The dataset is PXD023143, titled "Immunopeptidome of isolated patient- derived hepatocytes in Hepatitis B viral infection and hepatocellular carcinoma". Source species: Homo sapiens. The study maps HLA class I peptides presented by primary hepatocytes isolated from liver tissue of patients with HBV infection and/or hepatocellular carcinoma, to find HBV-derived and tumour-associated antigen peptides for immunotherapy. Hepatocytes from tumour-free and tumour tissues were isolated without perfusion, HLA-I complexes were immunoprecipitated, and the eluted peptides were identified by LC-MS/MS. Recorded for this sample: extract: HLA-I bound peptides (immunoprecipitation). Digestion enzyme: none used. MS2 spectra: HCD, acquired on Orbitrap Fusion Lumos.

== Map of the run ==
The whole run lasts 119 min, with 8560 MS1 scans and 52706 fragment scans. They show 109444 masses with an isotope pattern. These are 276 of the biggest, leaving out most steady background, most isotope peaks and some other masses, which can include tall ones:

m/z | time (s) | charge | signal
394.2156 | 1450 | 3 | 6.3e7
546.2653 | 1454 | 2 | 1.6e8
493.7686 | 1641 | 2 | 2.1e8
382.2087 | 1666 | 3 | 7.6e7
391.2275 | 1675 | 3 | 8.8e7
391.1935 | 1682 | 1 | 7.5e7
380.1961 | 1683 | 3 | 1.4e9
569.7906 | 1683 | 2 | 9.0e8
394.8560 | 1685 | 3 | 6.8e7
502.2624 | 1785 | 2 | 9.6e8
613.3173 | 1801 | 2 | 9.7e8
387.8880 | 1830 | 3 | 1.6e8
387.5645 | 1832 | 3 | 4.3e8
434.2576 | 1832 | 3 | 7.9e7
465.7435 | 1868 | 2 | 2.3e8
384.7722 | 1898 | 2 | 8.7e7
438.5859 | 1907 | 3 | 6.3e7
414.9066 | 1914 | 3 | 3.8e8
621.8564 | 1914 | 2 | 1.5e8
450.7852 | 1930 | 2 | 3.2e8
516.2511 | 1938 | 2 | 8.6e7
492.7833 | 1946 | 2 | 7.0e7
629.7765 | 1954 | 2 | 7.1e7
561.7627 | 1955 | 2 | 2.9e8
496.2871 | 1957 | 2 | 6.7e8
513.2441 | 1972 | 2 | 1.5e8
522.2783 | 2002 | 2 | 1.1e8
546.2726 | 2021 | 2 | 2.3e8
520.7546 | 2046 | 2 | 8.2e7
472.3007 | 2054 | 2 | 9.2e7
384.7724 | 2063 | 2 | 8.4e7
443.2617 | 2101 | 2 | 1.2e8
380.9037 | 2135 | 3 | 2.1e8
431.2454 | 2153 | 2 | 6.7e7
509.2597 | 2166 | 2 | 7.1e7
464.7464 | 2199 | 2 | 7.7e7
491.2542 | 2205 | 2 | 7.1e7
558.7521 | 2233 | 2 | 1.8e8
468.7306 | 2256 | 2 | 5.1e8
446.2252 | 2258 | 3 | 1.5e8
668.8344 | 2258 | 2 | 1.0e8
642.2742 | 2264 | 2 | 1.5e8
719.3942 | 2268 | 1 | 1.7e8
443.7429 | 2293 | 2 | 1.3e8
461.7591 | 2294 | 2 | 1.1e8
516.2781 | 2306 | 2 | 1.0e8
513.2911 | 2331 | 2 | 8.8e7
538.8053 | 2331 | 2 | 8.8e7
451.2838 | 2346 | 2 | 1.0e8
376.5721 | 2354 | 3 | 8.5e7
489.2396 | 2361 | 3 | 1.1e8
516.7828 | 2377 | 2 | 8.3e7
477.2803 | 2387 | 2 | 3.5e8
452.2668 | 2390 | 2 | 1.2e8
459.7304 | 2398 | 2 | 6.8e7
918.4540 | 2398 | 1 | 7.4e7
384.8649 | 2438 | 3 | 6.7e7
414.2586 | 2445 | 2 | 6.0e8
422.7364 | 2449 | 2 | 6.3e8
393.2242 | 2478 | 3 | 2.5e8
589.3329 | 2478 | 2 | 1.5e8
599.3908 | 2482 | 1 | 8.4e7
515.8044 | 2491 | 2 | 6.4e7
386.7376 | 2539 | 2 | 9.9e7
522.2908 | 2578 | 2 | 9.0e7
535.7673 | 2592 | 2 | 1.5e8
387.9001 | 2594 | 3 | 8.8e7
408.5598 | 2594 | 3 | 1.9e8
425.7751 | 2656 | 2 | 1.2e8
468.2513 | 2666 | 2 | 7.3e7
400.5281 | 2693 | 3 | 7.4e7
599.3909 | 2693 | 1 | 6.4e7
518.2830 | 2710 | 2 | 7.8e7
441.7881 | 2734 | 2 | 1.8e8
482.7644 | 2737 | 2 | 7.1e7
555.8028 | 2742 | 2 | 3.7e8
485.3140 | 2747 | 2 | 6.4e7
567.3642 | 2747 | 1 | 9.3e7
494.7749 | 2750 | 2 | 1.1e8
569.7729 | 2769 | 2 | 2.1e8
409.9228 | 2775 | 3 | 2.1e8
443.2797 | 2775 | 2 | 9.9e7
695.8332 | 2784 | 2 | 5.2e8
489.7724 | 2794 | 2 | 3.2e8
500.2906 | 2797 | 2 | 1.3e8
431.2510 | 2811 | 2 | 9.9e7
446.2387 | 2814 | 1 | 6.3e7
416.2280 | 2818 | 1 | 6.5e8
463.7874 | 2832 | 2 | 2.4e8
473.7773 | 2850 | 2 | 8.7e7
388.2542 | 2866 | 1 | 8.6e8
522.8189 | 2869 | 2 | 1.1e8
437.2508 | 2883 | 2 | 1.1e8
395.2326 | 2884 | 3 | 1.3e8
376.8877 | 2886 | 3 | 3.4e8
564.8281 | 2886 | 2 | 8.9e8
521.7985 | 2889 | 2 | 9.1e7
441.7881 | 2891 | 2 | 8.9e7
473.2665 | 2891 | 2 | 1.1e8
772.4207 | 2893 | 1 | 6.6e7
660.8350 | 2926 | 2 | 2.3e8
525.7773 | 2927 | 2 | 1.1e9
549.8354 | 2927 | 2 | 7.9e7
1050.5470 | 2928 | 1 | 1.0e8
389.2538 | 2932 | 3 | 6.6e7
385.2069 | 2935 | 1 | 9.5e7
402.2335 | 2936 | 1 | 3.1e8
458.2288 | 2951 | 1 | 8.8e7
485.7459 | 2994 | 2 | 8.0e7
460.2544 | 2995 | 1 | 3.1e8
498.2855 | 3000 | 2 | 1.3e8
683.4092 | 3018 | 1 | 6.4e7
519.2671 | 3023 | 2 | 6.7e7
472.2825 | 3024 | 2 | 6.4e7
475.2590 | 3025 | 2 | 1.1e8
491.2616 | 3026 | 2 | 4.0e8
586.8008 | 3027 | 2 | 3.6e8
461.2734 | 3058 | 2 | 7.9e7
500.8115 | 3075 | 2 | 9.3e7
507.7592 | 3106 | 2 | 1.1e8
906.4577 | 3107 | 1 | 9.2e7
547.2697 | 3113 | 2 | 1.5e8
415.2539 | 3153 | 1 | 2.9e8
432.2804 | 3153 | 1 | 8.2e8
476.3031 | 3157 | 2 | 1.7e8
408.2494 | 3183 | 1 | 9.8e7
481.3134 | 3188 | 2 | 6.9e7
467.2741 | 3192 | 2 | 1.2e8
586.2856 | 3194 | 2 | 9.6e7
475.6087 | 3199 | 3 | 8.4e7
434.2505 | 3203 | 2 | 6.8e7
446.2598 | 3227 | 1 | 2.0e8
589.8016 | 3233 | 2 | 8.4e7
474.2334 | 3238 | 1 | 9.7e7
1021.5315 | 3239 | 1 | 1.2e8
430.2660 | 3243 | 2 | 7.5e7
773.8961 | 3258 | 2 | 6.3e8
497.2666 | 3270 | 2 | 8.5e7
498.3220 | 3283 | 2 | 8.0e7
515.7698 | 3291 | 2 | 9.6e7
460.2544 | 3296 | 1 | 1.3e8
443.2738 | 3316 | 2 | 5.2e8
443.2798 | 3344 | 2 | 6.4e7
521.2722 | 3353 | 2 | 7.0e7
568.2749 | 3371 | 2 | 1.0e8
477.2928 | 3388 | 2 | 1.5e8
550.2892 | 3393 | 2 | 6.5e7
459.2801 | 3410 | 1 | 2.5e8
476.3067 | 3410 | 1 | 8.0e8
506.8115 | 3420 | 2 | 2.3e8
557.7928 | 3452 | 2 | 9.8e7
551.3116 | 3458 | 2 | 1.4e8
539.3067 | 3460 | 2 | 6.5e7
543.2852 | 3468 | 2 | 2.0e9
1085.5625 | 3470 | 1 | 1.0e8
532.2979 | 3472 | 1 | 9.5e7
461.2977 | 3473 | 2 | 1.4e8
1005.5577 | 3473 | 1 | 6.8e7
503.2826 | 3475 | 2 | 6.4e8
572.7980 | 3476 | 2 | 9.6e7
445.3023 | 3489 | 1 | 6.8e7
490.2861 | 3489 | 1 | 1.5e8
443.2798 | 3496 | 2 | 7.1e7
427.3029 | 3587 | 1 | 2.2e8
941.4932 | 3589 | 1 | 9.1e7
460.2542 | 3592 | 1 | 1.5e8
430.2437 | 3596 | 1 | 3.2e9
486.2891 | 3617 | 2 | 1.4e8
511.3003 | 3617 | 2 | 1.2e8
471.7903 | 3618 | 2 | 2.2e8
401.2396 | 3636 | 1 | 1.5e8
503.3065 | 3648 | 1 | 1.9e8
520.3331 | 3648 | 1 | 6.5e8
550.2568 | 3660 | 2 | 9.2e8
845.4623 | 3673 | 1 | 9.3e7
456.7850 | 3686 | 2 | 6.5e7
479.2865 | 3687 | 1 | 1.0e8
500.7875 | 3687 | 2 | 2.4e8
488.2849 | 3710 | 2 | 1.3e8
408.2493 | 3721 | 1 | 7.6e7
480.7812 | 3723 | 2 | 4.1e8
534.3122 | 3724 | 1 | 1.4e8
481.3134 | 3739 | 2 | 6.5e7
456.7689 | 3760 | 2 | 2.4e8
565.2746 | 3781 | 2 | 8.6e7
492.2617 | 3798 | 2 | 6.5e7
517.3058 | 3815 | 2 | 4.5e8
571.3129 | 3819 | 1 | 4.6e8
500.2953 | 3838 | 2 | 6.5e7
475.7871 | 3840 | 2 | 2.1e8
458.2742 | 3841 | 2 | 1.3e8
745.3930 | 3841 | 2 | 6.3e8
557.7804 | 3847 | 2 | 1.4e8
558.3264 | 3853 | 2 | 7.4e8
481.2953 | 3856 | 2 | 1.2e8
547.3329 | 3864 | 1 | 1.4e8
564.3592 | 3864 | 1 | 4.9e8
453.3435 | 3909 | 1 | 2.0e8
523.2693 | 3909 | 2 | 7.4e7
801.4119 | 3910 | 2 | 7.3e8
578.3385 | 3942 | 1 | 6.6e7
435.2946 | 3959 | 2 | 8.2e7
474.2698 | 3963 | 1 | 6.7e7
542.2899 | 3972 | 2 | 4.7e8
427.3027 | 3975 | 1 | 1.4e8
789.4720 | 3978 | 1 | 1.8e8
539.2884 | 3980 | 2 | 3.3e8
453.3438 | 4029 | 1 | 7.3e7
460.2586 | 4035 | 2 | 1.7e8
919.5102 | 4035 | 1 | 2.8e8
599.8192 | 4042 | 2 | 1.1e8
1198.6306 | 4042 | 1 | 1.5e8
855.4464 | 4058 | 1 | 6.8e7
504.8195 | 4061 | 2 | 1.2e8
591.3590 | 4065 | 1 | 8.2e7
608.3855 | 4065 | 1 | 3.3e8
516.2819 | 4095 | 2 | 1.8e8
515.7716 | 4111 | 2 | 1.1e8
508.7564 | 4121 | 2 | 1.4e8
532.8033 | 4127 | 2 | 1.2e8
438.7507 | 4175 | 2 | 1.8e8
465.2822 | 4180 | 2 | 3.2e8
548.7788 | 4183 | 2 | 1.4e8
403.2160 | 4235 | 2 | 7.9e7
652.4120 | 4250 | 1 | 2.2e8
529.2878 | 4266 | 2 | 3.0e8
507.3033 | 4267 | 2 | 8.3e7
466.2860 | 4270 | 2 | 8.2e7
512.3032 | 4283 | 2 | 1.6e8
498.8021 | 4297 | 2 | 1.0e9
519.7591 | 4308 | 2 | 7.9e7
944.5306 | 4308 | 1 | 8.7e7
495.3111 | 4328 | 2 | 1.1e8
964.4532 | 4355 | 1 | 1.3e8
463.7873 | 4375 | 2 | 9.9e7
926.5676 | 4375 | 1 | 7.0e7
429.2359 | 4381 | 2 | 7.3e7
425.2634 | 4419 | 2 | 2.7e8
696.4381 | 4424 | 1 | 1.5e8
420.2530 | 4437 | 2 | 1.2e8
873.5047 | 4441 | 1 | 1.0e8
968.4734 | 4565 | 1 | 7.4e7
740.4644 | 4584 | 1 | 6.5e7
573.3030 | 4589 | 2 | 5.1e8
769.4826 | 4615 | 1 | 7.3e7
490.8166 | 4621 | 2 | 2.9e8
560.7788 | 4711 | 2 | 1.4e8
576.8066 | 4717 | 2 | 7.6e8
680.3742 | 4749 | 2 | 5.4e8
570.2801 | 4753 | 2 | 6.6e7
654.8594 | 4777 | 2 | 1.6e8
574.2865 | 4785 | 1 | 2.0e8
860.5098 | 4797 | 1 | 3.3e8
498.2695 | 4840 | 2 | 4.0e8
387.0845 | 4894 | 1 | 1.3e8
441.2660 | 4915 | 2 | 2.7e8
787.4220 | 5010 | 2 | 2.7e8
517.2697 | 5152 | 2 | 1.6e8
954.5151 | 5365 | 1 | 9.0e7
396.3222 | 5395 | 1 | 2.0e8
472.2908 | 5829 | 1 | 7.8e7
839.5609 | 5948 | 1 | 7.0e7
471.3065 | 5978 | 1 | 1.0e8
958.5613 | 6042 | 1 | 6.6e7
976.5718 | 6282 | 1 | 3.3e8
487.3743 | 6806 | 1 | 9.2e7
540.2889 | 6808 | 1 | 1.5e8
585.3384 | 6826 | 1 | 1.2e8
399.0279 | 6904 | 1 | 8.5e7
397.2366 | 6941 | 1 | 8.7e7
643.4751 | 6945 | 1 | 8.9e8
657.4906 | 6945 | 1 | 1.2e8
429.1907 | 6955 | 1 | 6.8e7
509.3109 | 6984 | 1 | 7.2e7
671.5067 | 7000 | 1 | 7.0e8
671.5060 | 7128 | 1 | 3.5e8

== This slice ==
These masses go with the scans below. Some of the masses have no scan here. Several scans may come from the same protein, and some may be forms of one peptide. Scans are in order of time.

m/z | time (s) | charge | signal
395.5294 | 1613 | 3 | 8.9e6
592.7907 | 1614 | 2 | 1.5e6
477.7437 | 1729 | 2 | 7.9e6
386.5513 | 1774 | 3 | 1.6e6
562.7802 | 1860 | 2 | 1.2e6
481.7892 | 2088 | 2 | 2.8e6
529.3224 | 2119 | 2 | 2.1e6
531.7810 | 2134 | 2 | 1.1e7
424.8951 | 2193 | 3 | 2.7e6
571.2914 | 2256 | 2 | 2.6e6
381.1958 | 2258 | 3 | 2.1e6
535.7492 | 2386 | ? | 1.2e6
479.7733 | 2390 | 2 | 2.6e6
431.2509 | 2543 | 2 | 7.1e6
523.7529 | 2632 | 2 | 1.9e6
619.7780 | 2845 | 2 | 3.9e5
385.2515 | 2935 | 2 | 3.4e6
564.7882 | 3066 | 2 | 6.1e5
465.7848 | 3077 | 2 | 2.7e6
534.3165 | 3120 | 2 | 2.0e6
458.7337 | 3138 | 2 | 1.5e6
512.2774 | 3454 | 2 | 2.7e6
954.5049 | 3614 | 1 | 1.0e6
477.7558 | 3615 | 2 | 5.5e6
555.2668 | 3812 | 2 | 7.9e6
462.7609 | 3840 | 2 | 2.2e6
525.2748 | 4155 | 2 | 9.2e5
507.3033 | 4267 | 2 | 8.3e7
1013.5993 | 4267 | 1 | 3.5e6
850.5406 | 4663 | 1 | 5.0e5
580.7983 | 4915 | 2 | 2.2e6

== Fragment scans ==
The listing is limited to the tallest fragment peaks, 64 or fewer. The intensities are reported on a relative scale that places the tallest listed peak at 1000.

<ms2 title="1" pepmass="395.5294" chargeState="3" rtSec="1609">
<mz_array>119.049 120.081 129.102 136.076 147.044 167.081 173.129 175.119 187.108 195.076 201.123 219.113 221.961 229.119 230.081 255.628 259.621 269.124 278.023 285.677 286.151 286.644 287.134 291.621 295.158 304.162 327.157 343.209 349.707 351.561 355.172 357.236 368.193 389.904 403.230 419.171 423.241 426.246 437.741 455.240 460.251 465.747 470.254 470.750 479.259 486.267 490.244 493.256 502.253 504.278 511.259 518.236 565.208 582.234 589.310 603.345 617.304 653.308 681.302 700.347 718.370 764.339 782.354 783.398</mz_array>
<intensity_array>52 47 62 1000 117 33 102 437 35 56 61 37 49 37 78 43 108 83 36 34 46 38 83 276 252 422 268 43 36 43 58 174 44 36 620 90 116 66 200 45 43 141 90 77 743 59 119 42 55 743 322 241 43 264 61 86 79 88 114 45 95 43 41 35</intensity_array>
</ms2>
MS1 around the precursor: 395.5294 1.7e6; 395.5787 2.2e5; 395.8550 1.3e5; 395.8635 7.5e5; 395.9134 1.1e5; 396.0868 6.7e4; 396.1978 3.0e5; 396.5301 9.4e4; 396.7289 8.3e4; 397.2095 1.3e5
Rank 1: YM(+15.99)RDVTVER (very high, 99%)
Marked peaks: 175.119 (y1) | 304.162 (y2) | 403.230 (y3) | 504.278 (y4) | 603.345 (y5) | 718.370 (y6) | 437.741 (y7^2) | 511.259 (y8^2) | 582.234 (b4) | 291.621 (b4^2) | 681.302 (b5) | 782.354 (b6) | 286.151 (y2-H2O) | 287.134 (y2-NH3) | 486.267 (y4-H2O) | 479.259 (y8-CH4SO^2) | 502.253 (y8-H2O^2) | 518.236 (b4-CH4SO) | 565.208 (b4-NH3) | 617.304 (b5-CH4SO) | 764.339 (b6-H2O) | 653.308 (a5) | 173.129 (internal-VT-CO) | 201.123 (internal-VT) | 229.119 (internal-VE) | 419.171 (internal-M(+15.99)RD) | 136.076 (Imm-Y)

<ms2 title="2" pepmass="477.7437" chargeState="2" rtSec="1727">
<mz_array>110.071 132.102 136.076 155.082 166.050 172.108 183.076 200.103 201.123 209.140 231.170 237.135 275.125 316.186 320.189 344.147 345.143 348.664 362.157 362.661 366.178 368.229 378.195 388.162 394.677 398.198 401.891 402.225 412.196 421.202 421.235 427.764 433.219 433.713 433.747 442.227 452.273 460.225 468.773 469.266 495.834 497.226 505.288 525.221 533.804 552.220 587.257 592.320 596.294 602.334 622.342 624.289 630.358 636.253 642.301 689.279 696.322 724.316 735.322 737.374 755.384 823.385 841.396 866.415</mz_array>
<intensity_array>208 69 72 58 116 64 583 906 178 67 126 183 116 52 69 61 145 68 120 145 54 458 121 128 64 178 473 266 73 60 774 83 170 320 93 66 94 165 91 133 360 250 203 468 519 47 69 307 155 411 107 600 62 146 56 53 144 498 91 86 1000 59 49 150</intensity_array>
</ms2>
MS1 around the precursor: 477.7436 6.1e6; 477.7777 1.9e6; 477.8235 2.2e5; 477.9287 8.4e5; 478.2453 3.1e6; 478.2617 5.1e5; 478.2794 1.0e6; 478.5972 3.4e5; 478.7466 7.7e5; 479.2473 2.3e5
Rank 1: AQYSHHVI (very high, 99%)
Marked peaks: 132.102 (y1) | 231.170 (y2) | 368.229 (y3) | 505.288 (y4) | 592.320 (y5) | 755.384 (y6) | 378.195 (y6^2) | 442.227 (y7^2) | 200.103 (b2) | 587.257 (b5) | 724.316 (b6) | 362.661 (b6^2) | 823.385 (b7) | 412.196 (b7^2) | 737.374 (y6-H2O) | 866.415 (y7-NH3) | 433.219 (y7-H2O^2) | 433.713 (y7-NH3^2) | 183.076 (b2-NH3) | 172.108 (a2) | 696.322 (a6) | 209.140 (internal-HV-CO) | 237.135 (internal-HV) | 275.125 (internal-HH) | 344.147 (internal-SHH-H2O) | 362.157 (internal-SHH) | 388.162 (internal-YSH) | 525.221 (internal-YSHH) | 110.071 (Imm-H) | 136.076 (Imm-Y)

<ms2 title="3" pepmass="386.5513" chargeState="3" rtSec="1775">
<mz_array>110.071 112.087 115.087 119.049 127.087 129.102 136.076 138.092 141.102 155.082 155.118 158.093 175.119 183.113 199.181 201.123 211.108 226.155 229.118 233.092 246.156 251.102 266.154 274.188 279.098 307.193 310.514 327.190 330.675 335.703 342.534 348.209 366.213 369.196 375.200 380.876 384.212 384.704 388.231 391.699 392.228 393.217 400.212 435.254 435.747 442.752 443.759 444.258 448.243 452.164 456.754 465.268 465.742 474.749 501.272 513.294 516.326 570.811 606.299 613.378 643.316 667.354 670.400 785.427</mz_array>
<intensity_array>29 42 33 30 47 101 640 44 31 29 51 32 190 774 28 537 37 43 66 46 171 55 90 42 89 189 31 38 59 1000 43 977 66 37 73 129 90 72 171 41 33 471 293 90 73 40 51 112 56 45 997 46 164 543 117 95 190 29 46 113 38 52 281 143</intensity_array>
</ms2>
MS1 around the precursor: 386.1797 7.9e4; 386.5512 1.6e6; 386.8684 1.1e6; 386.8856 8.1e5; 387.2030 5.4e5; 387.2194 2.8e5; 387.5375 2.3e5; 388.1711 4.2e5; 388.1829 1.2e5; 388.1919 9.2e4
Rank 1: DLLREREAR (very high, 99%)
Marked peaks: 175.119 (y1) | 246.156 (y2) | 375.200 (y3) | 266.154 (y4^2) | 330.675 (y5^2) | 465.268 (y7^2) | 310.514 (y7^3) | 348.209 (y8^3) | 229.118 (b2) | 392.228 (b6^2) | 158.093 (y1-NH3) | 513.294 (y4-H2O) | 643.316 (y5-NH3) | 400.212 (y6-NH3^2) | 211.108 (b2-H2O) | 201.123 (a2) | 380.876 (prec-NH3^3) | 112.087 (Imm-R-NH3)

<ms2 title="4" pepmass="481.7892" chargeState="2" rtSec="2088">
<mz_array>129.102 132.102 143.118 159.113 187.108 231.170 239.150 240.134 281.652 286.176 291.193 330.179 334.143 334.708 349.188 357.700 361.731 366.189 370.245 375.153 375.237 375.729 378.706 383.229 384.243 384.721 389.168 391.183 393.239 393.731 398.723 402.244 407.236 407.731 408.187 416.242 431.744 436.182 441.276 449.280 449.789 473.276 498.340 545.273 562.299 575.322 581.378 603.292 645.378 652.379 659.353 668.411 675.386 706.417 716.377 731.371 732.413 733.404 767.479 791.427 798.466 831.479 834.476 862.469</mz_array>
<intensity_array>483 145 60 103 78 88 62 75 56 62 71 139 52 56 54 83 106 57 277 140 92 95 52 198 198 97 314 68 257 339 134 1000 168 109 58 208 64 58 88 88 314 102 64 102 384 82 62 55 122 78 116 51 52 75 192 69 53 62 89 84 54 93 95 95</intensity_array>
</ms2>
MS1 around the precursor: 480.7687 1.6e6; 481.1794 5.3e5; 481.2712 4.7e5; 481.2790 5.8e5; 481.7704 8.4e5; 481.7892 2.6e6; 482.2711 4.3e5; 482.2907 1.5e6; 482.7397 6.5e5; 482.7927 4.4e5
Rank 1: KQKIM(+15.99)SVI (very high, 99%)
Marked peaks: 132.102 (y1) | 231.170 (y2) | 706.417 (y6) | 834.476 (y7) | 498.340 (b4) | 645.378 (b5) | 732.413 (b6) | 831.479 (b7) | 416.242 (b7^2) | 239.150 (b2-H2O) | 240.134 (b2-NH3) | 581.378 (b5-CH4SO) | 668.411 (b6-CH4SO) | 357.700 (b6-H2O^2) | 767.479 (b7-CH4SO) | 407.236 (b7-H2O^2) | 407.731 (b7-NH3^2) | 449.789 (prec-CH4SO^2) | 473.276 (prec-NH3^2)

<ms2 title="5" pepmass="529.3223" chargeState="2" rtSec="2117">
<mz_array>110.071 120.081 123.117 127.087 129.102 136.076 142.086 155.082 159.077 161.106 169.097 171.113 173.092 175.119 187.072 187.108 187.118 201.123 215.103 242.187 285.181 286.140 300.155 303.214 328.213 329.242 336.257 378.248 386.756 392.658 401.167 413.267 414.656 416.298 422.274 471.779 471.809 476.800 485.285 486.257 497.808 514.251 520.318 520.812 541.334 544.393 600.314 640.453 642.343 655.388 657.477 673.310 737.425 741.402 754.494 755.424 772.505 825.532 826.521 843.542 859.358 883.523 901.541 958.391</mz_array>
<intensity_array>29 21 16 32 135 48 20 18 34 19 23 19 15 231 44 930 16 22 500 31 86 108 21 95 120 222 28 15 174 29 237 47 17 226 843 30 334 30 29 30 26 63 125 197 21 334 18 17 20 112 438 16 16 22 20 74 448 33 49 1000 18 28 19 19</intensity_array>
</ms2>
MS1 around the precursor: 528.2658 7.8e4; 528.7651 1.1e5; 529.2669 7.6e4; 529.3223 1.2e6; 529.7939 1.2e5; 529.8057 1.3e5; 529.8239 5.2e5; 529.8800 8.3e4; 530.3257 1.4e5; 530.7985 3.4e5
Rank 1: DVADLKIKR (very high, 99%)
Marked peaks: 175.119 (y1) | 303.214 (y2) | 416.298 (y3) | 544.393 (y4) | 657.477 (y5) | 329.242 (y5^2) | 772.505 (y6) | 386.756 (y6^2) | 843.542 (y7) | 422.274 (y7^2) | 471.809 (y8^2) | 215.103 (b2) | 286.140 (b3) | 401.167 (b4) | 514.251 (b5) | 642.343 (b6) | 755.424 (b7) | 883.523 (b8) | 640.453 (y5-NH3) | 754.494 (y6-H2O) | 825.532 (y7-H2O) | 826.521 (y7-NH3) | 413.267 (y7-H2O^2) | 737.425 (b7-H2O) | 187.108 (a2) | 486.257 (a5) | 520.318 (prec-H2O^2) | 520.812 (prec-NH3^2) | 159.077 (internal-AD-CO) | 171.113 (internal-VA) | 187.072 (internal-AD) | 242.187 (internal-LK) | 300.155 (internal-ADL)

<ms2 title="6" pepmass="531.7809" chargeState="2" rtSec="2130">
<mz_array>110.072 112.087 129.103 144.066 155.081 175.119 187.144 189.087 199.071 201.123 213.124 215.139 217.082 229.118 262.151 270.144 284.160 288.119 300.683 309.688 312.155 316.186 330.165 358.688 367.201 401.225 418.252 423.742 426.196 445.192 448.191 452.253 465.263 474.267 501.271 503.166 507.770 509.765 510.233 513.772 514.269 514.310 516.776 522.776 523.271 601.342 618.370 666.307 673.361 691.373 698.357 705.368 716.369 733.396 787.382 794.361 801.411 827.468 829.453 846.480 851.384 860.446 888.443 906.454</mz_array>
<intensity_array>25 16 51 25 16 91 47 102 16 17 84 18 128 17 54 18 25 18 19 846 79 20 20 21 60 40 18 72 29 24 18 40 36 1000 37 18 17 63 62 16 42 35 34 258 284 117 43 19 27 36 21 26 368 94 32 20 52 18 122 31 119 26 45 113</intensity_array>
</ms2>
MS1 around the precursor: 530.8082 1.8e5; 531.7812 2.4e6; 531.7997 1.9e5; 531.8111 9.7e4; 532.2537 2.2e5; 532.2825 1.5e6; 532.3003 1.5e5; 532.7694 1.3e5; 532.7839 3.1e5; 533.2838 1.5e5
Rank 1: DTIDSLRSR (very high, 99%)
Marked peaks: 175.119 (y1) | 262.151 (y2) | 418.252 (y3) | 618.370 (y5) | 309.688 (y5^2) | 733.396 (y6) | 367.201 (y6^2) | 846.480 (y7) | 423.742 (y7^2) | 474.267 (y8^2) | 217.082 (b2) | 330.165 (b3) | 445.192 (b4) | 801.411 (b7) | 888.443 (b8) | 401.225 (y3-NH3) | 514.310 (y4-NH3) | 601.342 (y5-NH3) | 300.683 (y5-H2O^2) | 716.369 (y6-NH3) | 358.688 (y6-NH3^2) | 829.453 (y7-NH3) | 465.263 (y8-H2O^2) | 199.071 (b2-H2O) | 312.155 (b3-H2O) | 189.087 (a2) | 860.446 (a8) | 522.776 (prec-H2O^2) | 523.271 (prec-NH3^2) | 187.144 (internal-TI-CO) | 201.123 (internal-SL) | 215.139 (internal-TI) | 229.118 (internal-ID) | 112.087 (Imm-R-NH3)

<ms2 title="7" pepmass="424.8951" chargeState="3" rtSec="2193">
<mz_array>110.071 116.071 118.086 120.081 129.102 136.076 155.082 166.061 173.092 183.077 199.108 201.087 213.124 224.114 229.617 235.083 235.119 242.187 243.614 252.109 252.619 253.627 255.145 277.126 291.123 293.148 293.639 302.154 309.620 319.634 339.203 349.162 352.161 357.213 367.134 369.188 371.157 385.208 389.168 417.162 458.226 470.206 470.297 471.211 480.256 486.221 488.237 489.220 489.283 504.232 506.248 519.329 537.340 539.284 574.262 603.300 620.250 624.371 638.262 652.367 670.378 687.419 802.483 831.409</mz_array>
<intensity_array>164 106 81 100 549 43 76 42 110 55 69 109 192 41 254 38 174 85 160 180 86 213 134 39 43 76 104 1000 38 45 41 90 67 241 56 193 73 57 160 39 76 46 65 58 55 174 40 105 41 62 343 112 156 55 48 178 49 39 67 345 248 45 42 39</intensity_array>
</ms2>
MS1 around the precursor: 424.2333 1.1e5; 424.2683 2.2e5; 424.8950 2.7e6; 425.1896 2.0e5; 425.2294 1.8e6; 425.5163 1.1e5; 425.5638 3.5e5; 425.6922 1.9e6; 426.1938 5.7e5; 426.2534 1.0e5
Rank 1: EAIKLDPHNHV (very high, 99%)
Marked peaks: 118.086 (y1) | 255.145 (y2) | 369.188 (y3) | 506.248 (y4) | 253.627 (y4^2) | 603.300 (y5) | 302.154 (y5^2) | 831.409 (y7) | 480.256 (y8^2) | 201.087 (b2) | 670.378 (b6) | 352.161 (y3-NH3) | 488.237 (y4-H2O) | 489.220 (y4-NH3) | 293.639 (y5-NH3^2) | 183.077 (b2-H2O) | 213.124 (b4-NH3^2) | 537.340 (b5-H2O) | 652.367 (b6-H2O) | 173.092 (a2) | 224.114 (internal-HN-CO) | 235.119 (internal-PH) | 242.187 (internal-IK) | 252.109 (internal-HN) | 349.162 (internal-PHN) | 357.213 (internal-KLD) | 389.168 (internal-HNH) | 470.297 (internal-IKLD) | 486.221 (internal-PHNH) | 110.071 (Imm-H)

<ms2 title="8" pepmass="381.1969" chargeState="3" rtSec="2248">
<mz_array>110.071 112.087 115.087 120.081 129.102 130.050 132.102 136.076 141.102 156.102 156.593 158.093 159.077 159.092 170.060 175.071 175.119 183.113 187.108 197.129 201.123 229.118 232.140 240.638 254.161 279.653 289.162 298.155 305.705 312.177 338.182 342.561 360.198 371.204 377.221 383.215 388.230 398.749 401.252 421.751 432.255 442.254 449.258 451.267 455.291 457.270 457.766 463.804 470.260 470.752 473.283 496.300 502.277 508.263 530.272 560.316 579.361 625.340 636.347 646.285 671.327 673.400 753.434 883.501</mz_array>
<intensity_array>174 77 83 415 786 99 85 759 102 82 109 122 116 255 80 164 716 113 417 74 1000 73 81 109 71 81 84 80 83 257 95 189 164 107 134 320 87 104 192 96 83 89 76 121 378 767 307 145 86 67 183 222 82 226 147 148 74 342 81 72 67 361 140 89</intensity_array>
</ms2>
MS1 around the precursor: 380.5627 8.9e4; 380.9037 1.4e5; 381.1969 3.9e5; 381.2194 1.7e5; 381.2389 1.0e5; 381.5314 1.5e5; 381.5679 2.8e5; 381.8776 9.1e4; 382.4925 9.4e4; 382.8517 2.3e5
Rank 1: DSWKELAHR (very high, 99%)
Marked peaks: 175.119 (y1) | 312.177 (y2) | 156.593 (y2^2) | 383.215 (y3) | 496.300 (y4) | 625.340 (y5) | 753.434 (y6) | 377.221 (y6^2) | 470.260 (y7^2) | 646.285 (b5) | 158.093 (y1-NH3) | 175.071 (a2) | 110.071 (Imm-H) | 112.087 (Imm-R-NH3) | 159.092 (Imm-W)

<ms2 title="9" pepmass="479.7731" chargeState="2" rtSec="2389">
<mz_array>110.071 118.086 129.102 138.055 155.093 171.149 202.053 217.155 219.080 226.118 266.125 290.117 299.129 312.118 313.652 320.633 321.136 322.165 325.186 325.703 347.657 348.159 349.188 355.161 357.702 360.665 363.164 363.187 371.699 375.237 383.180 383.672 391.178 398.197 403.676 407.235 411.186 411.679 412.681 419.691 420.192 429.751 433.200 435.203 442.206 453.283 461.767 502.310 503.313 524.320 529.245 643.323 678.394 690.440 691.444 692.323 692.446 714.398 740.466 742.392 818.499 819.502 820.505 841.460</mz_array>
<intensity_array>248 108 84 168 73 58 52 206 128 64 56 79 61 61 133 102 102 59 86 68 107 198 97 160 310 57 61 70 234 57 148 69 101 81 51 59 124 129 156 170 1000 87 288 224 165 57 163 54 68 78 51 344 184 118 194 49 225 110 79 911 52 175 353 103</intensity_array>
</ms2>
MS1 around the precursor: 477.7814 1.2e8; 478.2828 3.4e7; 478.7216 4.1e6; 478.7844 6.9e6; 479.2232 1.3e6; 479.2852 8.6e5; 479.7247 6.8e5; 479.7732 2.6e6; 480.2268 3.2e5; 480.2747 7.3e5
Rank 1: AM(+15.99)AKPQVVV (very high, 99%)
Marked peaks: 118.086 (y1) | 217.155 (y2) | 740.466 (y7) | 219.080 (b2) | 290.117 (b3) | 643.323 (b6) | 322.165 (b6^2) | 742.392 (b7) | 371.699 (b7^2) | 841.460 (b8) | 226.118 (b3-CH4SO) | 313.652 (b6-NH3^2) | 678.394 (b7-CH4SO) | 363.187 (b7-NH3^2) | 714.398 (a7) | 325.186 (internal-PQV) | 453.283 (internal-KPQV)

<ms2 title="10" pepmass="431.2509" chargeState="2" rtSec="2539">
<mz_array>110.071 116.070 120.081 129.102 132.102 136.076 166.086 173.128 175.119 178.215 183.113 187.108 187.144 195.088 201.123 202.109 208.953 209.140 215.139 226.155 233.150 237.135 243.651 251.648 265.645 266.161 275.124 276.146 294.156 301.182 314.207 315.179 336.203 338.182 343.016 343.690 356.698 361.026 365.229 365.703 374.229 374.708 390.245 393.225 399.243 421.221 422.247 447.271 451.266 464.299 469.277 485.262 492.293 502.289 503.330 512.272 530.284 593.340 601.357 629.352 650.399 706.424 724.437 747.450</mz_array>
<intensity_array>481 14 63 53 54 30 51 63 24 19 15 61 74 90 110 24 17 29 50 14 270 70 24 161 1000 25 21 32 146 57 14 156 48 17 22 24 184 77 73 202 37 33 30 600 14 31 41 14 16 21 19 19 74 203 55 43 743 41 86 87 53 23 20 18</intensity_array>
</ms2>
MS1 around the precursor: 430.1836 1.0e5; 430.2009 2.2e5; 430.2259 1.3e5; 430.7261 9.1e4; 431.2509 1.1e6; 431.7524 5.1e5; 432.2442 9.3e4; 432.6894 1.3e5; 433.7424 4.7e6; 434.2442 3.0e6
Rank 1: HGVVHVTI (very high, 99%)
Marked peaks: 132.102 (y1) | 233.150 (y2) | 469.277 (y4) | 724.437 (y7) | 195.088 (b2) | 294.156 (b3) | 393.225 (b4) | 530.284 (b5) | 265.645 (b5^2) | 629.352 (b6) | 315.179 (b6^2) | 365.703 (b7^2) | 215.139 (y2-H2O) | 314.207 (y3-H2O) | 451.266 (y4-H2O) | 706.424 (y7-H2O) | 276.146 (b3-H2O) | 512.272 (b5-H2O) | 356.698 (b7-H2O^2) | 266.161 (a3) | 365.229 (a4) | 502.289 (a5) | 601.357 (a6) | 422.247 (prec-H2O^2) | 173.128 (internal-VT-CO) | 183.113 (internal-VT-H2O) | 201.123 (internal-VT) | 209.140 (internal-VH-CO) | 237.135 (internal-VH) | 336.203 (internal-VVH) | 338.182 (internal-HVT) | 110.071 (Imm-H)

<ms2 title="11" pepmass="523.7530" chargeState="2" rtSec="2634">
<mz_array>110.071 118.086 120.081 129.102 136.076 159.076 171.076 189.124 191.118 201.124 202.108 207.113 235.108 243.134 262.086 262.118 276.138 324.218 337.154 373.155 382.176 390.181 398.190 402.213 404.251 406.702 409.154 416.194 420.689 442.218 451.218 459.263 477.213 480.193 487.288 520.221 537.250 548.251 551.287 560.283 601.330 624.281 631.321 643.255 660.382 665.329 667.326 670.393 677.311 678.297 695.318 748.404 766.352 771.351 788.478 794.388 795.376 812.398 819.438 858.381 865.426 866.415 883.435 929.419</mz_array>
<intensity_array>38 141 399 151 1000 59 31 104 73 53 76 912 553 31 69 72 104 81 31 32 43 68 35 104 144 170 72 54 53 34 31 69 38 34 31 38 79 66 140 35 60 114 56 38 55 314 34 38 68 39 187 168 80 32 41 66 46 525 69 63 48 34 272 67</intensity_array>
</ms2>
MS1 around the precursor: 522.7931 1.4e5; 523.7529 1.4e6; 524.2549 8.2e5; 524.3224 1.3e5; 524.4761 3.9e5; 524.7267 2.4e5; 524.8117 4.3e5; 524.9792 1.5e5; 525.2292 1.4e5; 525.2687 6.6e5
Rank 1: YAFNM(+15.99)KSAV (very high, 99%)
Marked peaks: 118.086 (y1) | 189.124 (y2) | 404.251 (y4) | 551.287 (y5) | 665.329 (y6) | 812.398 (y7) | 406.702 (y7^2) | 883.435 (y8) | 442.218 (y8^2) | 235.108 (b2) | 382.176 (b3) | 643.255 (b5) | 771.351 (b6) | 858.381 (b7) | 929.419 (b8) | 487.288 (y5-CH4SO) | 601.330 (y6-CH4SO) | 748.404 (y7-CH4SO) | 794.388 (y7-H2O) | 795.376 (y7-NH3) | 398.190 (y7-NH3^2) | 819.438 (y8-CH4SO) | 865.426 (y8-H2O) | 866.415 (y8-NH3) | 420.689 (b7-H2O^2) | 207.113 (a2) | 159.076 (internal-SA) | 262.086 (internal-NM(+15.99)) | 262.118 (internal-FN) | 276.138 (internal-M(+15.99)K) | 390.181 (internal-NM(+15.99)K) | 409.154 (internal-FNM(+15.99)) | 477.213 (internal-NM(+15.99)KS) | 480.193 (internal-AFNM(+15.99)) | 537.250 (internal-FNM(+15.99)K) | 120.081 (Imm-F) | 136.076 (Imm-Y)

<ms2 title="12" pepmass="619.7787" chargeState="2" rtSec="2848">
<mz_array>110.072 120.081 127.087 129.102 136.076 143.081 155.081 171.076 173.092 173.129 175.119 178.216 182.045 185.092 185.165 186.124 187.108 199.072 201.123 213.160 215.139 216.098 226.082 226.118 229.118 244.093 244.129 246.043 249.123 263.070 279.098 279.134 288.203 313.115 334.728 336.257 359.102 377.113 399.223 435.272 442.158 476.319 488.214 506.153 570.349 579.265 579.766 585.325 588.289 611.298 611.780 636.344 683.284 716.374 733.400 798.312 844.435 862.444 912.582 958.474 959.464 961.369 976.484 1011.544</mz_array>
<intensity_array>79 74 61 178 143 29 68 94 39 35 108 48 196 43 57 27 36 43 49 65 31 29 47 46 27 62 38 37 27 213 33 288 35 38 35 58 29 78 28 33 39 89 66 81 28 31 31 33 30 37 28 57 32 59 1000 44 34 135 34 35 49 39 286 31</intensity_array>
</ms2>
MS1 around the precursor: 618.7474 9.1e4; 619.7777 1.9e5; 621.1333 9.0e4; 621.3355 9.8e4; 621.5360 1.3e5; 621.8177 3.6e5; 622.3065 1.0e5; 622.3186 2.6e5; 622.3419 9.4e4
Rank 1: DM(+15.99)NEPSNFIR (very high, 99%)
Marked peaks: 175.119 (y1) | 288.203 (y2) | 435.272 (y3) | 636.344 (y5) | 733.400 (y6) | 862.444 (y7) | 976.484 (y8) | 263.070 (b2) | 377.113 (b3) | 506.153 (b4) | 716.374 (y6-NH3) | 844.435 (y7-H2O) | 958.474 (y8-H2O) | 959.464 (y8-NH3) | 199.072 (b2-CH4SO) | 313.115 (b3-CH4SO) | 359.102 (b3-H2O) | 442.158 (b4-CH4SO) | 185.092 (internal-PS) | 216.098 (internal-NE-CO) | 226.082 (internal-NE-H2O) | 244.093 (internal-NE) | 120.081 (Imm-F)

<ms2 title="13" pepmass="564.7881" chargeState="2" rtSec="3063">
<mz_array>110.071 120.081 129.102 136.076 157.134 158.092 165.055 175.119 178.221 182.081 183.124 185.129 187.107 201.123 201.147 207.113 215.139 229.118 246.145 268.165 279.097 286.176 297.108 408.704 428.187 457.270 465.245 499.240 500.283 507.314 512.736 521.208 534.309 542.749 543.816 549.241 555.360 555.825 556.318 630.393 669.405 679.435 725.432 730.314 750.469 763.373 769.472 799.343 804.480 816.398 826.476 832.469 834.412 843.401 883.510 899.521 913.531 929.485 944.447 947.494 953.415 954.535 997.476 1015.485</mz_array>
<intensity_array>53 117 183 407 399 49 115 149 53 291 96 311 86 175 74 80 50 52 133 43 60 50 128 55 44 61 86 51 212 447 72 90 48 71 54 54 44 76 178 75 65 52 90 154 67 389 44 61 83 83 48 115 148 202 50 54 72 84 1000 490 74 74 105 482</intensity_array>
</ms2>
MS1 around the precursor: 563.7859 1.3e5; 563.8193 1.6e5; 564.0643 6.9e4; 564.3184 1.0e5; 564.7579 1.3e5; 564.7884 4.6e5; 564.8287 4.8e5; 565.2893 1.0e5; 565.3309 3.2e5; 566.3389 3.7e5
Rank 1: LATLRNYDY (very high, 99%)
Marked peaks: 182.081 (y1) | 297.108 (y2) | 730.314 (y5) | 843.401 (y6) | 944.447 (y7) | 1015.485 (y8) | 185.129 (b2) | 286.176 (b3) | 555.360 (b5) | 669.405 (b6) | 832.469 (b7) | 947.494 (b8) | 279.097 (y2-H2O) | 997.476 (y8-H2O) | 499.240 (y8-H2O^2) | 268.165 (b3-H2O) | 929.485 (b8-H2O) | 465.245 (b8-H2O^2) | 157.134 (a2) | 215.139 (internal-TL) | 549.241 (internal-RNYD) | 136.076 (Imm-Y)

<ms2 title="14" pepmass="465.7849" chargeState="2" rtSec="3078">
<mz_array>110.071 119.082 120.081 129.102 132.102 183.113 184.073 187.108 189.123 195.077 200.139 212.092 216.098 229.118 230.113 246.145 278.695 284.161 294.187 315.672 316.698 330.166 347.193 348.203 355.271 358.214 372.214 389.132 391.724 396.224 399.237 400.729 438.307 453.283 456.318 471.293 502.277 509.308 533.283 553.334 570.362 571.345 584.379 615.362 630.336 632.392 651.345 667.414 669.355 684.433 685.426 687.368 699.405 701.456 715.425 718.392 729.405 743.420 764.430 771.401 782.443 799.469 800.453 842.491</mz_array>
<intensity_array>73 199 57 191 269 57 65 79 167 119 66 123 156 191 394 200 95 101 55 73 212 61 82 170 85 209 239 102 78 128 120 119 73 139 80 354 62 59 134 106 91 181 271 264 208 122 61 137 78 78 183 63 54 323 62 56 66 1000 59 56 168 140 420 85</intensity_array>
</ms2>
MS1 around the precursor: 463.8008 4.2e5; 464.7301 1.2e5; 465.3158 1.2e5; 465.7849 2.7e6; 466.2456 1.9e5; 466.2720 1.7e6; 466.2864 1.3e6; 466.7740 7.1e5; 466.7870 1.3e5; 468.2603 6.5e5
Rank 1: TQKLITNI (very high, 99%)
Marked peaks: 132.102 (y1) | 246.145 (y2) | 347.193 (y3) | 701.456 (y6) | 230.113 (b2) | 471.293 (b4) | 584.379 (b5) | 685.426 (b6) | 799.469 (b7) | 229.118 (y2-NH3) | 330.166 (y3-NH3) | 684.433 (y6-NH3) | 453.283 (b4-H2O) | 667.414 (b6-H2O) | 782.443 (b7-NH3) | 391.724 (b7-NH3^2) | 355.271 (internal-KLI) | 456.318 (internal-KLIT)

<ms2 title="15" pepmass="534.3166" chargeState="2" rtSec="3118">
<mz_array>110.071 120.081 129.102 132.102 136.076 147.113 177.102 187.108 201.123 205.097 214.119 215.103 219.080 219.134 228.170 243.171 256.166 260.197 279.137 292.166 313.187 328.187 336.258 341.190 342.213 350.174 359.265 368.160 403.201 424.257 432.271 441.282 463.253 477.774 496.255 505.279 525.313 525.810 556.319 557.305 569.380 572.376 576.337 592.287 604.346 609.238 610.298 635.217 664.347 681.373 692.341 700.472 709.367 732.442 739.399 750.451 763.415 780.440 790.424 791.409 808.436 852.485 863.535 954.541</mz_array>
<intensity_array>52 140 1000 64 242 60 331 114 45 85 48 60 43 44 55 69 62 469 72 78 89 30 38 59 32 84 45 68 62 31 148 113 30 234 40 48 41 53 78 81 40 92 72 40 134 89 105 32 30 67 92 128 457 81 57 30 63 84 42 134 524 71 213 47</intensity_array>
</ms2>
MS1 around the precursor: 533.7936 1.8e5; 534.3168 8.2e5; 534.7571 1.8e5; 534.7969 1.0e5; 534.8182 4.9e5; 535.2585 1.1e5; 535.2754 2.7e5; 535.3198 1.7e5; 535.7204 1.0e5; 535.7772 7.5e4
Rank 1: GFYKNVVKI (very high, 99%)
Marked peaks: 132.102 (y1) | 260.197 (y2) | 359.265 (y3) | 572.376 (y5) | 700.472 (y6) | 863.535 (y7) | 432.271 (y7^2) | 205.097 (b2) | 368.160 (b3) | 496.255 (b4) | 610.298 (b5) | 709.367 (b6) | 808.436 (b7) | 243.171 (y2-NH3) | 592.287 (b5-H2O) | 692.341 (b6-NH3) | 790.424 (b7-H2O) | 791.409 (b7-NH3) | 177.102 (a2) | 681.373 (a6) | 780.440 (a7) | 525.313 (prec-H2O^2) | 214.119 (internal-NV) | 228.170 (internal-VK) | 292.166 (internal-YK) | 313.187 (internal-NVV) | 342.213 (internal-KNV) | 441.282 (internal-KNVV) | 505.279 (internal-YKNV) | 120.081 (Imm-F) | 136.076 (Imm-Y) | 525.810 (prec-H2O^2 isotope)

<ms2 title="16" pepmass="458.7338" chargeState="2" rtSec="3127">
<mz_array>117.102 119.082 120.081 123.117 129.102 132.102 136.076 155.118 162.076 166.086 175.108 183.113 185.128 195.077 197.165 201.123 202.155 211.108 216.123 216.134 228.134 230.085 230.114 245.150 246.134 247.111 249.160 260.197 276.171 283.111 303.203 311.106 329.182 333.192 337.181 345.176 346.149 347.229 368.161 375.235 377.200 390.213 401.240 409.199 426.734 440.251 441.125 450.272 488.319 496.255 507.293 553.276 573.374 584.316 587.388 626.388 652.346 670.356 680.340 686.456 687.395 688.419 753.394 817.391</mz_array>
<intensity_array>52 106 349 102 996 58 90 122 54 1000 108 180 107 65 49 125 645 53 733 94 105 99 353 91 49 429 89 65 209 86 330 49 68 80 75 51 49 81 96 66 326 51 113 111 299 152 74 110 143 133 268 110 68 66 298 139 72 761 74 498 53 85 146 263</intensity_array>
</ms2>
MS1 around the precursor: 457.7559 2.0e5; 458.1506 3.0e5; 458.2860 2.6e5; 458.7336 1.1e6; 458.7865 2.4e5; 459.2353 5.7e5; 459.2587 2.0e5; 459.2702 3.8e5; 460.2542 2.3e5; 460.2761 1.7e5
Rank 1: VM(+15.99)YGFKGV (very high, 99%)
Marked peaks: 175.108 (y2) | 303.203 (y3) | 450.272 (y4) | 507.293 (y5) | 670.356 (y6) | 817.391 (y7) | 409.199 (y7^2) | 247.111 (b2) | 753.394 (y7-CH4SO) | 377.200 (y7-CH4SO^2) | 183.113 (b2-CH4SO) | 426.734 (prec-CH4SO^2) | 333.192 (internal-GFK) | 368.161 (internal-YGF) | 390.213 (internal-GFKG) | 496.255 (internal-YGFK) | 120.081 (Imm-F) | 136.076 (Imm-Y)
Apparently also in the isolation window: TQVVISRI [z=2] - 132.102 (y1) | 230.114 (b2) | 329.182 (b3) | 375.235 (y3) | 488.319 (y4) | 587.388 (y5) | 686.456 (y6)

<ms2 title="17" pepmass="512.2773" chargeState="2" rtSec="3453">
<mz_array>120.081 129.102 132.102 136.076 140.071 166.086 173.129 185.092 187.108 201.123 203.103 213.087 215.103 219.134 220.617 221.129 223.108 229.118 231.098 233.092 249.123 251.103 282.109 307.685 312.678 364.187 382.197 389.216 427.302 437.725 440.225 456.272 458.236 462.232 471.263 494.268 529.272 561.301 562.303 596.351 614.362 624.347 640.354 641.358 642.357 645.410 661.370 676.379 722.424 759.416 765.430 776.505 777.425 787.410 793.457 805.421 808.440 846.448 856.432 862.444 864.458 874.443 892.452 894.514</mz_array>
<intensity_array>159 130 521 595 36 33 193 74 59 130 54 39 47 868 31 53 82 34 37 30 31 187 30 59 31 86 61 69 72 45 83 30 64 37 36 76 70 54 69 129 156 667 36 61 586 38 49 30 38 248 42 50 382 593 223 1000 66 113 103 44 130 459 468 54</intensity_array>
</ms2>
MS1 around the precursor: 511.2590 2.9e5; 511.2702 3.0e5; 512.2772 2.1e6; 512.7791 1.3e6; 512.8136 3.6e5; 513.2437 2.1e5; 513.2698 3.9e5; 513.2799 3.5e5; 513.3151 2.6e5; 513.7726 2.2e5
Rank 1: ETARALYSL (very high, 99%)
Marked peaks: 132.102 (y1) | 219.134 (y2) | 382.197 (y3) | 722.424 (y6) | 793.457 (y7) | 231.098 (b2) | 458.236 (b4) | 529.272 (b5) | 642.357 (b6) | 805.421 (b7) | 892.452 (b8) | 201.123 (y2-H2O) | 364.187 (y3-H2O) | 213.087 (b2-H2O) | 440.225 (b4-H2O) | 220.617 (b4-H2O^2) | 624.347 (b6-H2O) | 312.678 (b6-H2O^2) | 787.410 (b7-H2O) | 874.443 (b8-H2O) | 437.725 (b8-H2O^2) | 203.103 (a2) | 614.362 (a6) | 777.425 (a7) | 864.458 (a8) | 223.108 (internal-YS-CO) | 233.092 (internal-YS-H2O) | 251.103 (internal-YS) | 136.076 (Imm-Y)

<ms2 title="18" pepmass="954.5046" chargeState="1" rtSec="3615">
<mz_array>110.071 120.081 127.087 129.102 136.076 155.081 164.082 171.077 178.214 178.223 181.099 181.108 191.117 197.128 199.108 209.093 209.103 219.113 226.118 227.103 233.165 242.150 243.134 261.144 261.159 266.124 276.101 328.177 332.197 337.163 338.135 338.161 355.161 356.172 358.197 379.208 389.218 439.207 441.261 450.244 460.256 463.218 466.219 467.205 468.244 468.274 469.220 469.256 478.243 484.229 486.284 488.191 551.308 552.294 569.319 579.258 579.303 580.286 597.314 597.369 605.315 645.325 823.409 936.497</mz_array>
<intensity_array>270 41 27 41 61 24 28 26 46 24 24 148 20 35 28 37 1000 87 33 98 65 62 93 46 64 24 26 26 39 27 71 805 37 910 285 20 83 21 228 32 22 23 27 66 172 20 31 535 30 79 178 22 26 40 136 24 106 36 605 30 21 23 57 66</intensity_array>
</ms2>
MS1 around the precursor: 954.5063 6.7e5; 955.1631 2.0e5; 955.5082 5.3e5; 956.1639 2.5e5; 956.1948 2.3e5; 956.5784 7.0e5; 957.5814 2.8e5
Rank 1: HAFIQPEI (very high, 99%)
Marked peaks: 261.144 (y2) | 358.197 (y3) | 209.103 (b2) | 356.172 (b3) | 469.256 (b4) | 597.314 (b5) | 823.409 (b7) | 243.134 (y2-H2O) | 468.244 (y4-H2O) | 579.303 (b5-H2O) | 580.286 (b5-NH3) | 181.108 (a2) | 328.177 (a3) | 441.261 (a4) | 569.319 (a5) | 936.497 (prec-H2O) | 191.117 (internal-AF-CO) | 199.108 (internal-PE-CO) | 209.093 (internal-PE-H2O) | 219.113 (internal-AF) | 226.118 (internal-QP) | 227.103 (internal-PE) | 233.165 (internal-FI-CO) | 242.150 (internal-IQ) | 261.159 (internal-FI) | 332.197 (internal-AFI) | 355.161 (internal-QPE) | 389.218 (internal-FIQ) | 460.256 (internal-AFIQ) | 110.071 (Imm-H) | 120.081 (Imm-F)

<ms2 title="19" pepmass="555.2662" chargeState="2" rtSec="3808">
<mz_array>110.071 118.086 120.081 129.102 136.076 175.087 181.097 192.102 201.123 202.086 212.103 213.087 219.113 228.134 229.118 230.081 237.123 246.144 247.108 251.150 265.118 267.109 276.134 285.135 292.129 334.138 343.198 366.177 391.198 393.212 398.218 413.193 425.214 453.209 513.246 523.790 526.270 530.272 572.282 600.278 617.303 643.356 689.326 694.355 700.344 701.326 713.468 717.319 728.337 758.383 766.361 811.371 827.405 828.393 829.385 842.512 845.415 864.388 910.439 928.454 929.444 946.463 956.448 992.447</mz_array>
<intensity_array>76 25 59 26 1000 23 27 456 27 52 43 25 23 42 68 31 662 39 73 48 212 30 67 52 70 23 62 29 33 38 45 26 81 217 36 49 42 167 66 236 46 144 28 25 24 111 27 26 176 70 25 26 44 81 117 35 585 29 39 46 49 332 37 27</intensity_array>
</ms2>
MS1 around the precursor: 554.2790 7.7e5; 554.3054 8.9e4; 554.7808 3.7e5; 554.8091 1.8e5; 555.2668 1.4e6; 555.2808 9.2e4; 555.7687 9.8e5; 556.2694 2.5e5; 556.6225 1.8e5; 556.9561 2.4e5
Rank 1: YTSDLHFQV (very high, 99%)
Marked peaks: 118.086 (y1) | 246.144 (y2) | 393.212 (y3) | 530.272 (y4) | 643.356 (y5) | 758.383 (y6) | 845.415 (y7) | 946.463 (y8) | 265.118 (b2) | 717.319 (b6) | 864.388 (b7) | 992.447 (b8) | 228.134 (y2-H2O) | 229.118 (y2-NH3) | 513.246 (y4-NH3) | 827.405 (y7-H2O) | 828.393 (y7-NH3) | 928.454 (y8-H2O) | 929.444 (y8-NH3) | 247.108 (b2-H2O) | 334.138 (b3-H2O) | 237.123 (a2) | 689.326 (a6) | 251.150 (internal-LH) | 276.134 (internal-FQ) | 285.135 (internal-HF) | 366.177 (internal-DLH) | 398.218 (internal-LHF) | 413.193 (internal-HFQ) | 453.209 (internal-SDLH) | 110.071 (Imm-H) | 120.081 (Imm-F) | 136.076 (Imm-Y)

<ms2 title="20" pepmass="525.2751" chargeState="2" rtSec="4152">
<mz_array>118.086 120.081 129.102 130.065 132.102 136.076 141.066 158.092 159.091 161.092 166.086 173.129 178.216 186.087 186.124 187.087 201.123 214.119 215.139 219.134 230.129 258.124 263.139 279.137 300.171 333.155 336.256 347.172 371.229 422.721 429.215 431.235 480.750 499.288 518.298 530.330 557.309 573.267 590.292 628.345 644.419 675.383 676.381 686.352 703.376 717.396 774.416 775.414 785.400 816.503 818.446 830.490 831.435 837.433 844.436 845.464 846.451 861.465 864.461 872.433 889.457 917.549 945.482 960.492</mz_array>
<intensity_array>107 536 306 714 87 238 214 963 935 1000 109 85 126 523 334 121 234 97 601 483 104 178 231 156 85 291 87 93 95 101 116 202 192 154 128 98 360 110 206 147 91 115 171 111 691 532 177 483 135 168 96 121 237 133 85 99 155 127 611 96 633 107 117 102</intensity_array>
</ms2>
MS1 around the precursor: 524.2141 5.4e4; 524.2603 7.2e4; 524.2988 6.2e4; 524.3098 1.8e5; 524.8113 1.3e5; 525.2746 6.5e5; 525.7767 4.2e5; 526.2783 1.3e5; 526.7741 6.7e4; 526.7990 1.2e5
Rank 1: NAFKELWAA (very high, 99%)
Marked peaks: 161.092 (y2) | 347.172 (y3) | 717.396 (y6) | 864.461 (y7) | 186.087 (b2) | 333.155 (b3) | 590.292 (b5) | 703.376 (b6) | 889.457 (b7) | 960.492 (b8) | 480.750 (b8^2) | 846.451 (y7-H2O) | 573.267 (b5-NH3) | 686.352 (b6-NH3) | 872.433 (b7-NH3) | 158.092 (a2) | 675.383 (a6) | 861.465 (a7) | 230.129 (internal-WA-CO) | 258.124 (internal-WA) | 300.171 (internal-LW) | 371.229 (internal-KEL) | 429.215 (internal-ELW) | 518.298 (internal-FKEL) | 557.309 (internal-KELW) | 120.081 (Imm-F) | 159.091 (Imm-W)

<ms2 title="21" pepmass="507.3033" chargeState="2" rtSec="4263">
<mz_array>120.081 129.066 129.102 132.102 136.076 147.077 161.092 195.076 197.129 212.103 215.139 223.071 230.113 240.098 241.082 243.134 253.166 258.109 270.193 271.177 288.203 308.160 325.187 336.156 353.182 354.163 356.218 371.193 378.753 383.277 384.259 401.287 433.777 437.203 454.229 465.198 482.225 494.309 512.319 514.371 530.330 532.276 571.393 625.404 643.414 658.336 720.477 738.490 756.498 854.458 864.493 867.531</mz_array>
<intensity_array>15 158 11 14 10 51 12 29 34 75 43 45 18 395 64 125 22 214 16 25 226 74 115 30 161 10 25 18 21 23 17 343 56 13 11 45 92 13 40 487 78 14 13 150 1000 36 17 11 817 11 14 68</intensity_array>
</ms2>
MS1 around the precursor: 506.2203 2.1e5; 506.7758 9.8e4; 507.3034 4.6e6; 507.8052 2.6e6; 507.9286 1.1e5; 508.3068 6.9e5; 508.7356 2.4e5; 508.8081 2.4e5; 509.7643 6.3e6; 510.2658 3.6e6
Rank 1: EQIEIIRI (very high, 99%)
Marked peaks: 132.102 (y1) | 288.203 (y2) | 401.287 (y3) | 514.371 (y4) | 643.414 (y5) | 756.498 (y6) | 378.753 (y6^2) | 258.109 (b2) | 371.193 (b3) | 270.193 (y2-H2O) | 271.177 (y2-NH3) | 383.277 (y3-H2O) | 384.259 (y3-NH3) | 625.404 (y5-H2O) | 738.490 (y6-H2O) | 867.531 (y7-NH3) | 433.777 (y7-H2O^2) | 240.098 (b2-H2O) | 241.082 (b2-NH3) | 353.182 (b3-H2O) | 354.163 (b3-NH3) | 482.225 (b4-H2O) | 864.493 (b7-H2O) | 230.113 (a2) | 215.139 (internal-IE-CO) | 243.134 (internal-IE) | 356.218 (internal-IEI) | 512.319 (internal-EIIR)

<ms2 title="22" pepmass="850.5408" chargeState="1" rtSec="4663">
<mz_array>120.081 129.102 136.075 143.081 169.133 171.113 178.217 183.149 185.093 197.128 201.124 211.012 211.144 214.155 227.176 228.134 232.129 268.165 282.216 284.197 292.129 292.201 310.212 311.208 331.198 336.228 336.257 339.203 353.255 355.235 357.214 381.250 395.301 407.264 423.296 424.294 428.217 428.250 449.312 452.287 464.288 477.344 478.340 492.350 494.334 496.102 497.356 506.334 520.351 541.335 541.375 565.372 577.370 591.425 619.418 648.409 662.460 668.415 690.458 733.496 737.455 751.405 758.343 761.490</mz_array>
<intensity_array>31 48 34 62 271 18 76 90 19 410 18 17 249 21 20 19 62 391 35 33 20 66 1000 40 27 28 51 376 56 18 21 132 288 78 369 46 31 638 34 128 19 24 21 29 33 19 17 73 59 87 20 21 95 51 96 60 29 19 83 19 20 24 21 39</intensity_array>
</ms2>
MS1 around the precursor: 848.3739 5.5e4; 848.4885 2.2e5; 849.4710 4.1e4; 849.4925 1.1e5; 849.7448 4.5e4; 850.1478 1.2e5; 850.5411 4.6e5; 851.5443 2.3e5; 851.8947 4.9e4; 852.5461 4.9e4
Rank 1: LPVLPVAAA (very high, 99%)
Marked peaks: 232.129 (y3) | 331.198 (y4) | 428.250 (y5) | 541.335 (y6) | 737.455 (y8) | 211.144 (b2) | 310.212 (b3) | 423.296 (b4) | 520.351 (b5) | 619.418 (b6) | 690.458 (b7) | 761.490 (b8) | 143.081 (y2-H2O) | 183.149 (a2) | 282.216 (a3) | 395.301 (a4) | 492.350 (a5) | 591.425 (a6) | 662.460 (a7) | 733.496 (a8) | 169.133 (internal-PV-CO) | 171.113 (internal-VA) | 197.128 (internal-PV) | 268.165 (internal-PVA) | 339.203 (internal-PVAA) | 381.250 (internal-LPVA) | 407.264 (internal-PVLP) | 506.334 (internal-PVLPV) | 577.370 (internal-PVLPVA)

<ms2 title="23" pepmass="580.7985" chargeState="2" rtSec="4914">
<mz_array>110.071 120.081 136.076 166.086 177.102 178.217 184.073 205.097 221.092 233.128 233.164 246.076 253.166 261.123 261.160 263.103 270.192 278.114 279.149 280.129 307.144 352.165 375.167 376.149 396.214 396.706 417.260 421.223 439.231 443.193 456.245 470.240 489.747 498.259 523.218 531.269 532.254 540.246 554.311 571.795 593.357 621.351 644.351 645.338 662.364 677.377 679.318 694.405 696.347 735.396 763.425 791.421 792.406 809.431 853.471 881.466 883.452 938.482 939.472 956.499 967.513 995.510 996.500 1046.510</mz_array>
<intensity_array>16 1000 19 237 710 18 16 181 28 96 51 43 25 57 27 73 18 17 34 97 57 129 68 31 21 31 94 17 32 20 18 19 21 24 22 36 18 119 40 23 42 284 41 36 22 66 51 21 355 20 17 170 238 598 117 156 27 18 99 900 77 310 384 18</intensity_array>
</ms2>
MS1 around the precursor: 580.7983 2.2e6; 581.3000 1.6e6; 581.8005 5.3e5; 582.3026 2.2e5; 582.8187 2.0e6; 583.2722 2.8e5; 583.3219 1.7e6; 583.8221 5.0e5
Rank 1: GFFLRPYNF (very high, 99%)
Marked peaks: 166.086 (y1) | 280.129 (y2) | 443.193 (y3) | 540.246 (y4) | 696.347 (y5) | 809.431 (y6) | 956.499 (y7) | 205.097 (b2) | 352.165 (b3) | 621.351 (b5) | 881.466 (b7) | 995.510 (b8) | 498.259 (b8^2) | 263.103 (y2-NH3) | 523.218 (y4-NH3) | 679.318 (y5-NH3) | 792.406 (y6-NH3) | 396.706 (y6-NH3^2) | 939.472 (y7-NH3) | 470.240 (y7-NH3^2) | 489.747 (b8-NH3^2) | 177.102 (a2) | 593.357 (a5) | 853.471 (a7) | 967.513 (a8) | 571.795 (prec-H2O^2) | 233.128 (internal-PY-CO) | 233.164 (internal-FL-CO) | 261.123 (internal-PY) | 261.160 (internal-FL) | 270.192 (internal-LR) | 278.114 (internal-YN) | 375.167 (internal-PYN) | 417.260 (internal-FLR) | 531.269 (internal-RPYN) | 120.081 (Imm-F) | 136.076 (Imm-Y)

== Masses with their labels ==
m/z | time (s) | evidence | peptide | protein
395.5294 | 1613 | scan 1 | YM(+15.99)RDVTVER | AOC3 (or a close relative)
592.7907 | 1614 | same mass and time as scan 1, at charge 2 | YM(+15.99)RDVTVER | AOC3 (or a close relative)
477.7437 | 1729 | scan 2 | AQYSHHVI | EFR3A
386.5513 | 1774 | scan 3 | DLLREREAR | SKI
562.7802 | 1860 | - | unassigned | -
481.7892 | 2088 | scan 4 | KQKIM(+15.99)SVI | ATP2A2
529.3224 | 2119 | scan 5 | DVADLKIKR | EFR3A
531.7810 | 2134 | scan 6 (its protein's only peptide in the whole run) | DTIDSLRSR | SAMD1 (rests on one peptide)
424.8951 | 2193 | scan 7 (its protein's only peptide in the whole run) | EAIKLDPHNHV | STIP1 (rests on one peptide)
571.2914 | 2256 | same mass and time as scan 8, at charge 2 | DSWKELAHR | ADPRH
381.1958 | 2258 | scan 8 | DSWKELAHR | ADPRH
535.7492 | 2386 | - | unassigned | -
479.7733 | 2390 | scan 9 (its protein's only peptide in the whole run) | AM(+15.99)AKPQVVV | PAIP1 (rests on one peptide)
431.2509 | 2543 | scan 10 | HGVVHVTI | NDRG3
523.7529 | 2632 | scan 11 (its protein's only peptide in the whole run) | YAFNM(+15.99)KSAV | HSPA1A (rests on one peptide)
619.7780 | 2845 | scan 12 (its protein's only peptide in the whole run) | DM(+15.99)NEPSNFIR | GAA (rests on one peptide)
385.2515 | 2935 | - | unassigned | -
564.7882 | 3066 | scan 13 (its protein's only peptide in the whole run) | LATLRNYDY | BPNT1 (rests on one peptide)
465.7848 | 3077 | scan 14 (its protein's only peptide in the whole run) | TQKLITNI | PARP3 (rests on one peptide)
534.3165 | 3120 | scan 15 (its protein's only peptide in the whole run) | GFYKNVVKI | WARS1 (rests on one peptide)
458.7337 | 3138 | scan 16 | VM(+15.99)YGFKGV | ADPRH
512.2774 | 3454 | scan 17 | ETARALYSL | ADPRH
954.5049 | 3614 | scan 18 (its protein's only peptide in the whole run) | HAFIQPEI | USP47 (rests on one peptide)
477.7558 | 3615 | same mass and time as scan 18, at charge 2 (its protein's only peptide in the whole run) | HAFIQPEI | USP47 (rests on one peptide)
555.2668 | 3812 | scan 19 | YTSDLHFQV | HNRNPUL2
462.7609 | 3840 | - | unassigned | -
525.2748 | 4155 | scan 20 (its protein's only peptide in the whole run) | NAFKELWAA | GCA (rests on one peptide)
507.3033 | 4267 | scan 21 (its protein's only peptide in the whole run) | EQIEIIRI | FYB1 (rests on one peptide)
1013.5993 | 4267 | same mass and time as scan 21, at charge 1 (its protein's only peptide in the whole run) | EQIEIIRI | FYB1 (rests on one peptide)
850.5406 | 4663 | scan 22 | LPVLPVAAA | ENDOG
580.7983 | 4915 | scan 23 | GFFLRPYNF | AOC3

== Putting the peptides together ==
- Scans 1 and 23: 2 peptides of Amine oxidase [copper-containing] 3 (AOC3, Q16853). These scans cover residues 151-159 and 702-710 of its 763 residues. 1 of the peptides could also come from a close relative.
- Scans 2 and 5: 2 peptides of Protein EFR3 homolog A (EFR3A, Q14156). These scans cover residues 286-293 and 504-512 of its 821 residues.
- Scans 8, 16 and 17: 3 peptides of ADP-ribosylhydrolase ARH1 (ADPRH, P54922). These scans cover residues 287-295, 316-323 and 339-347 of its 357 residues.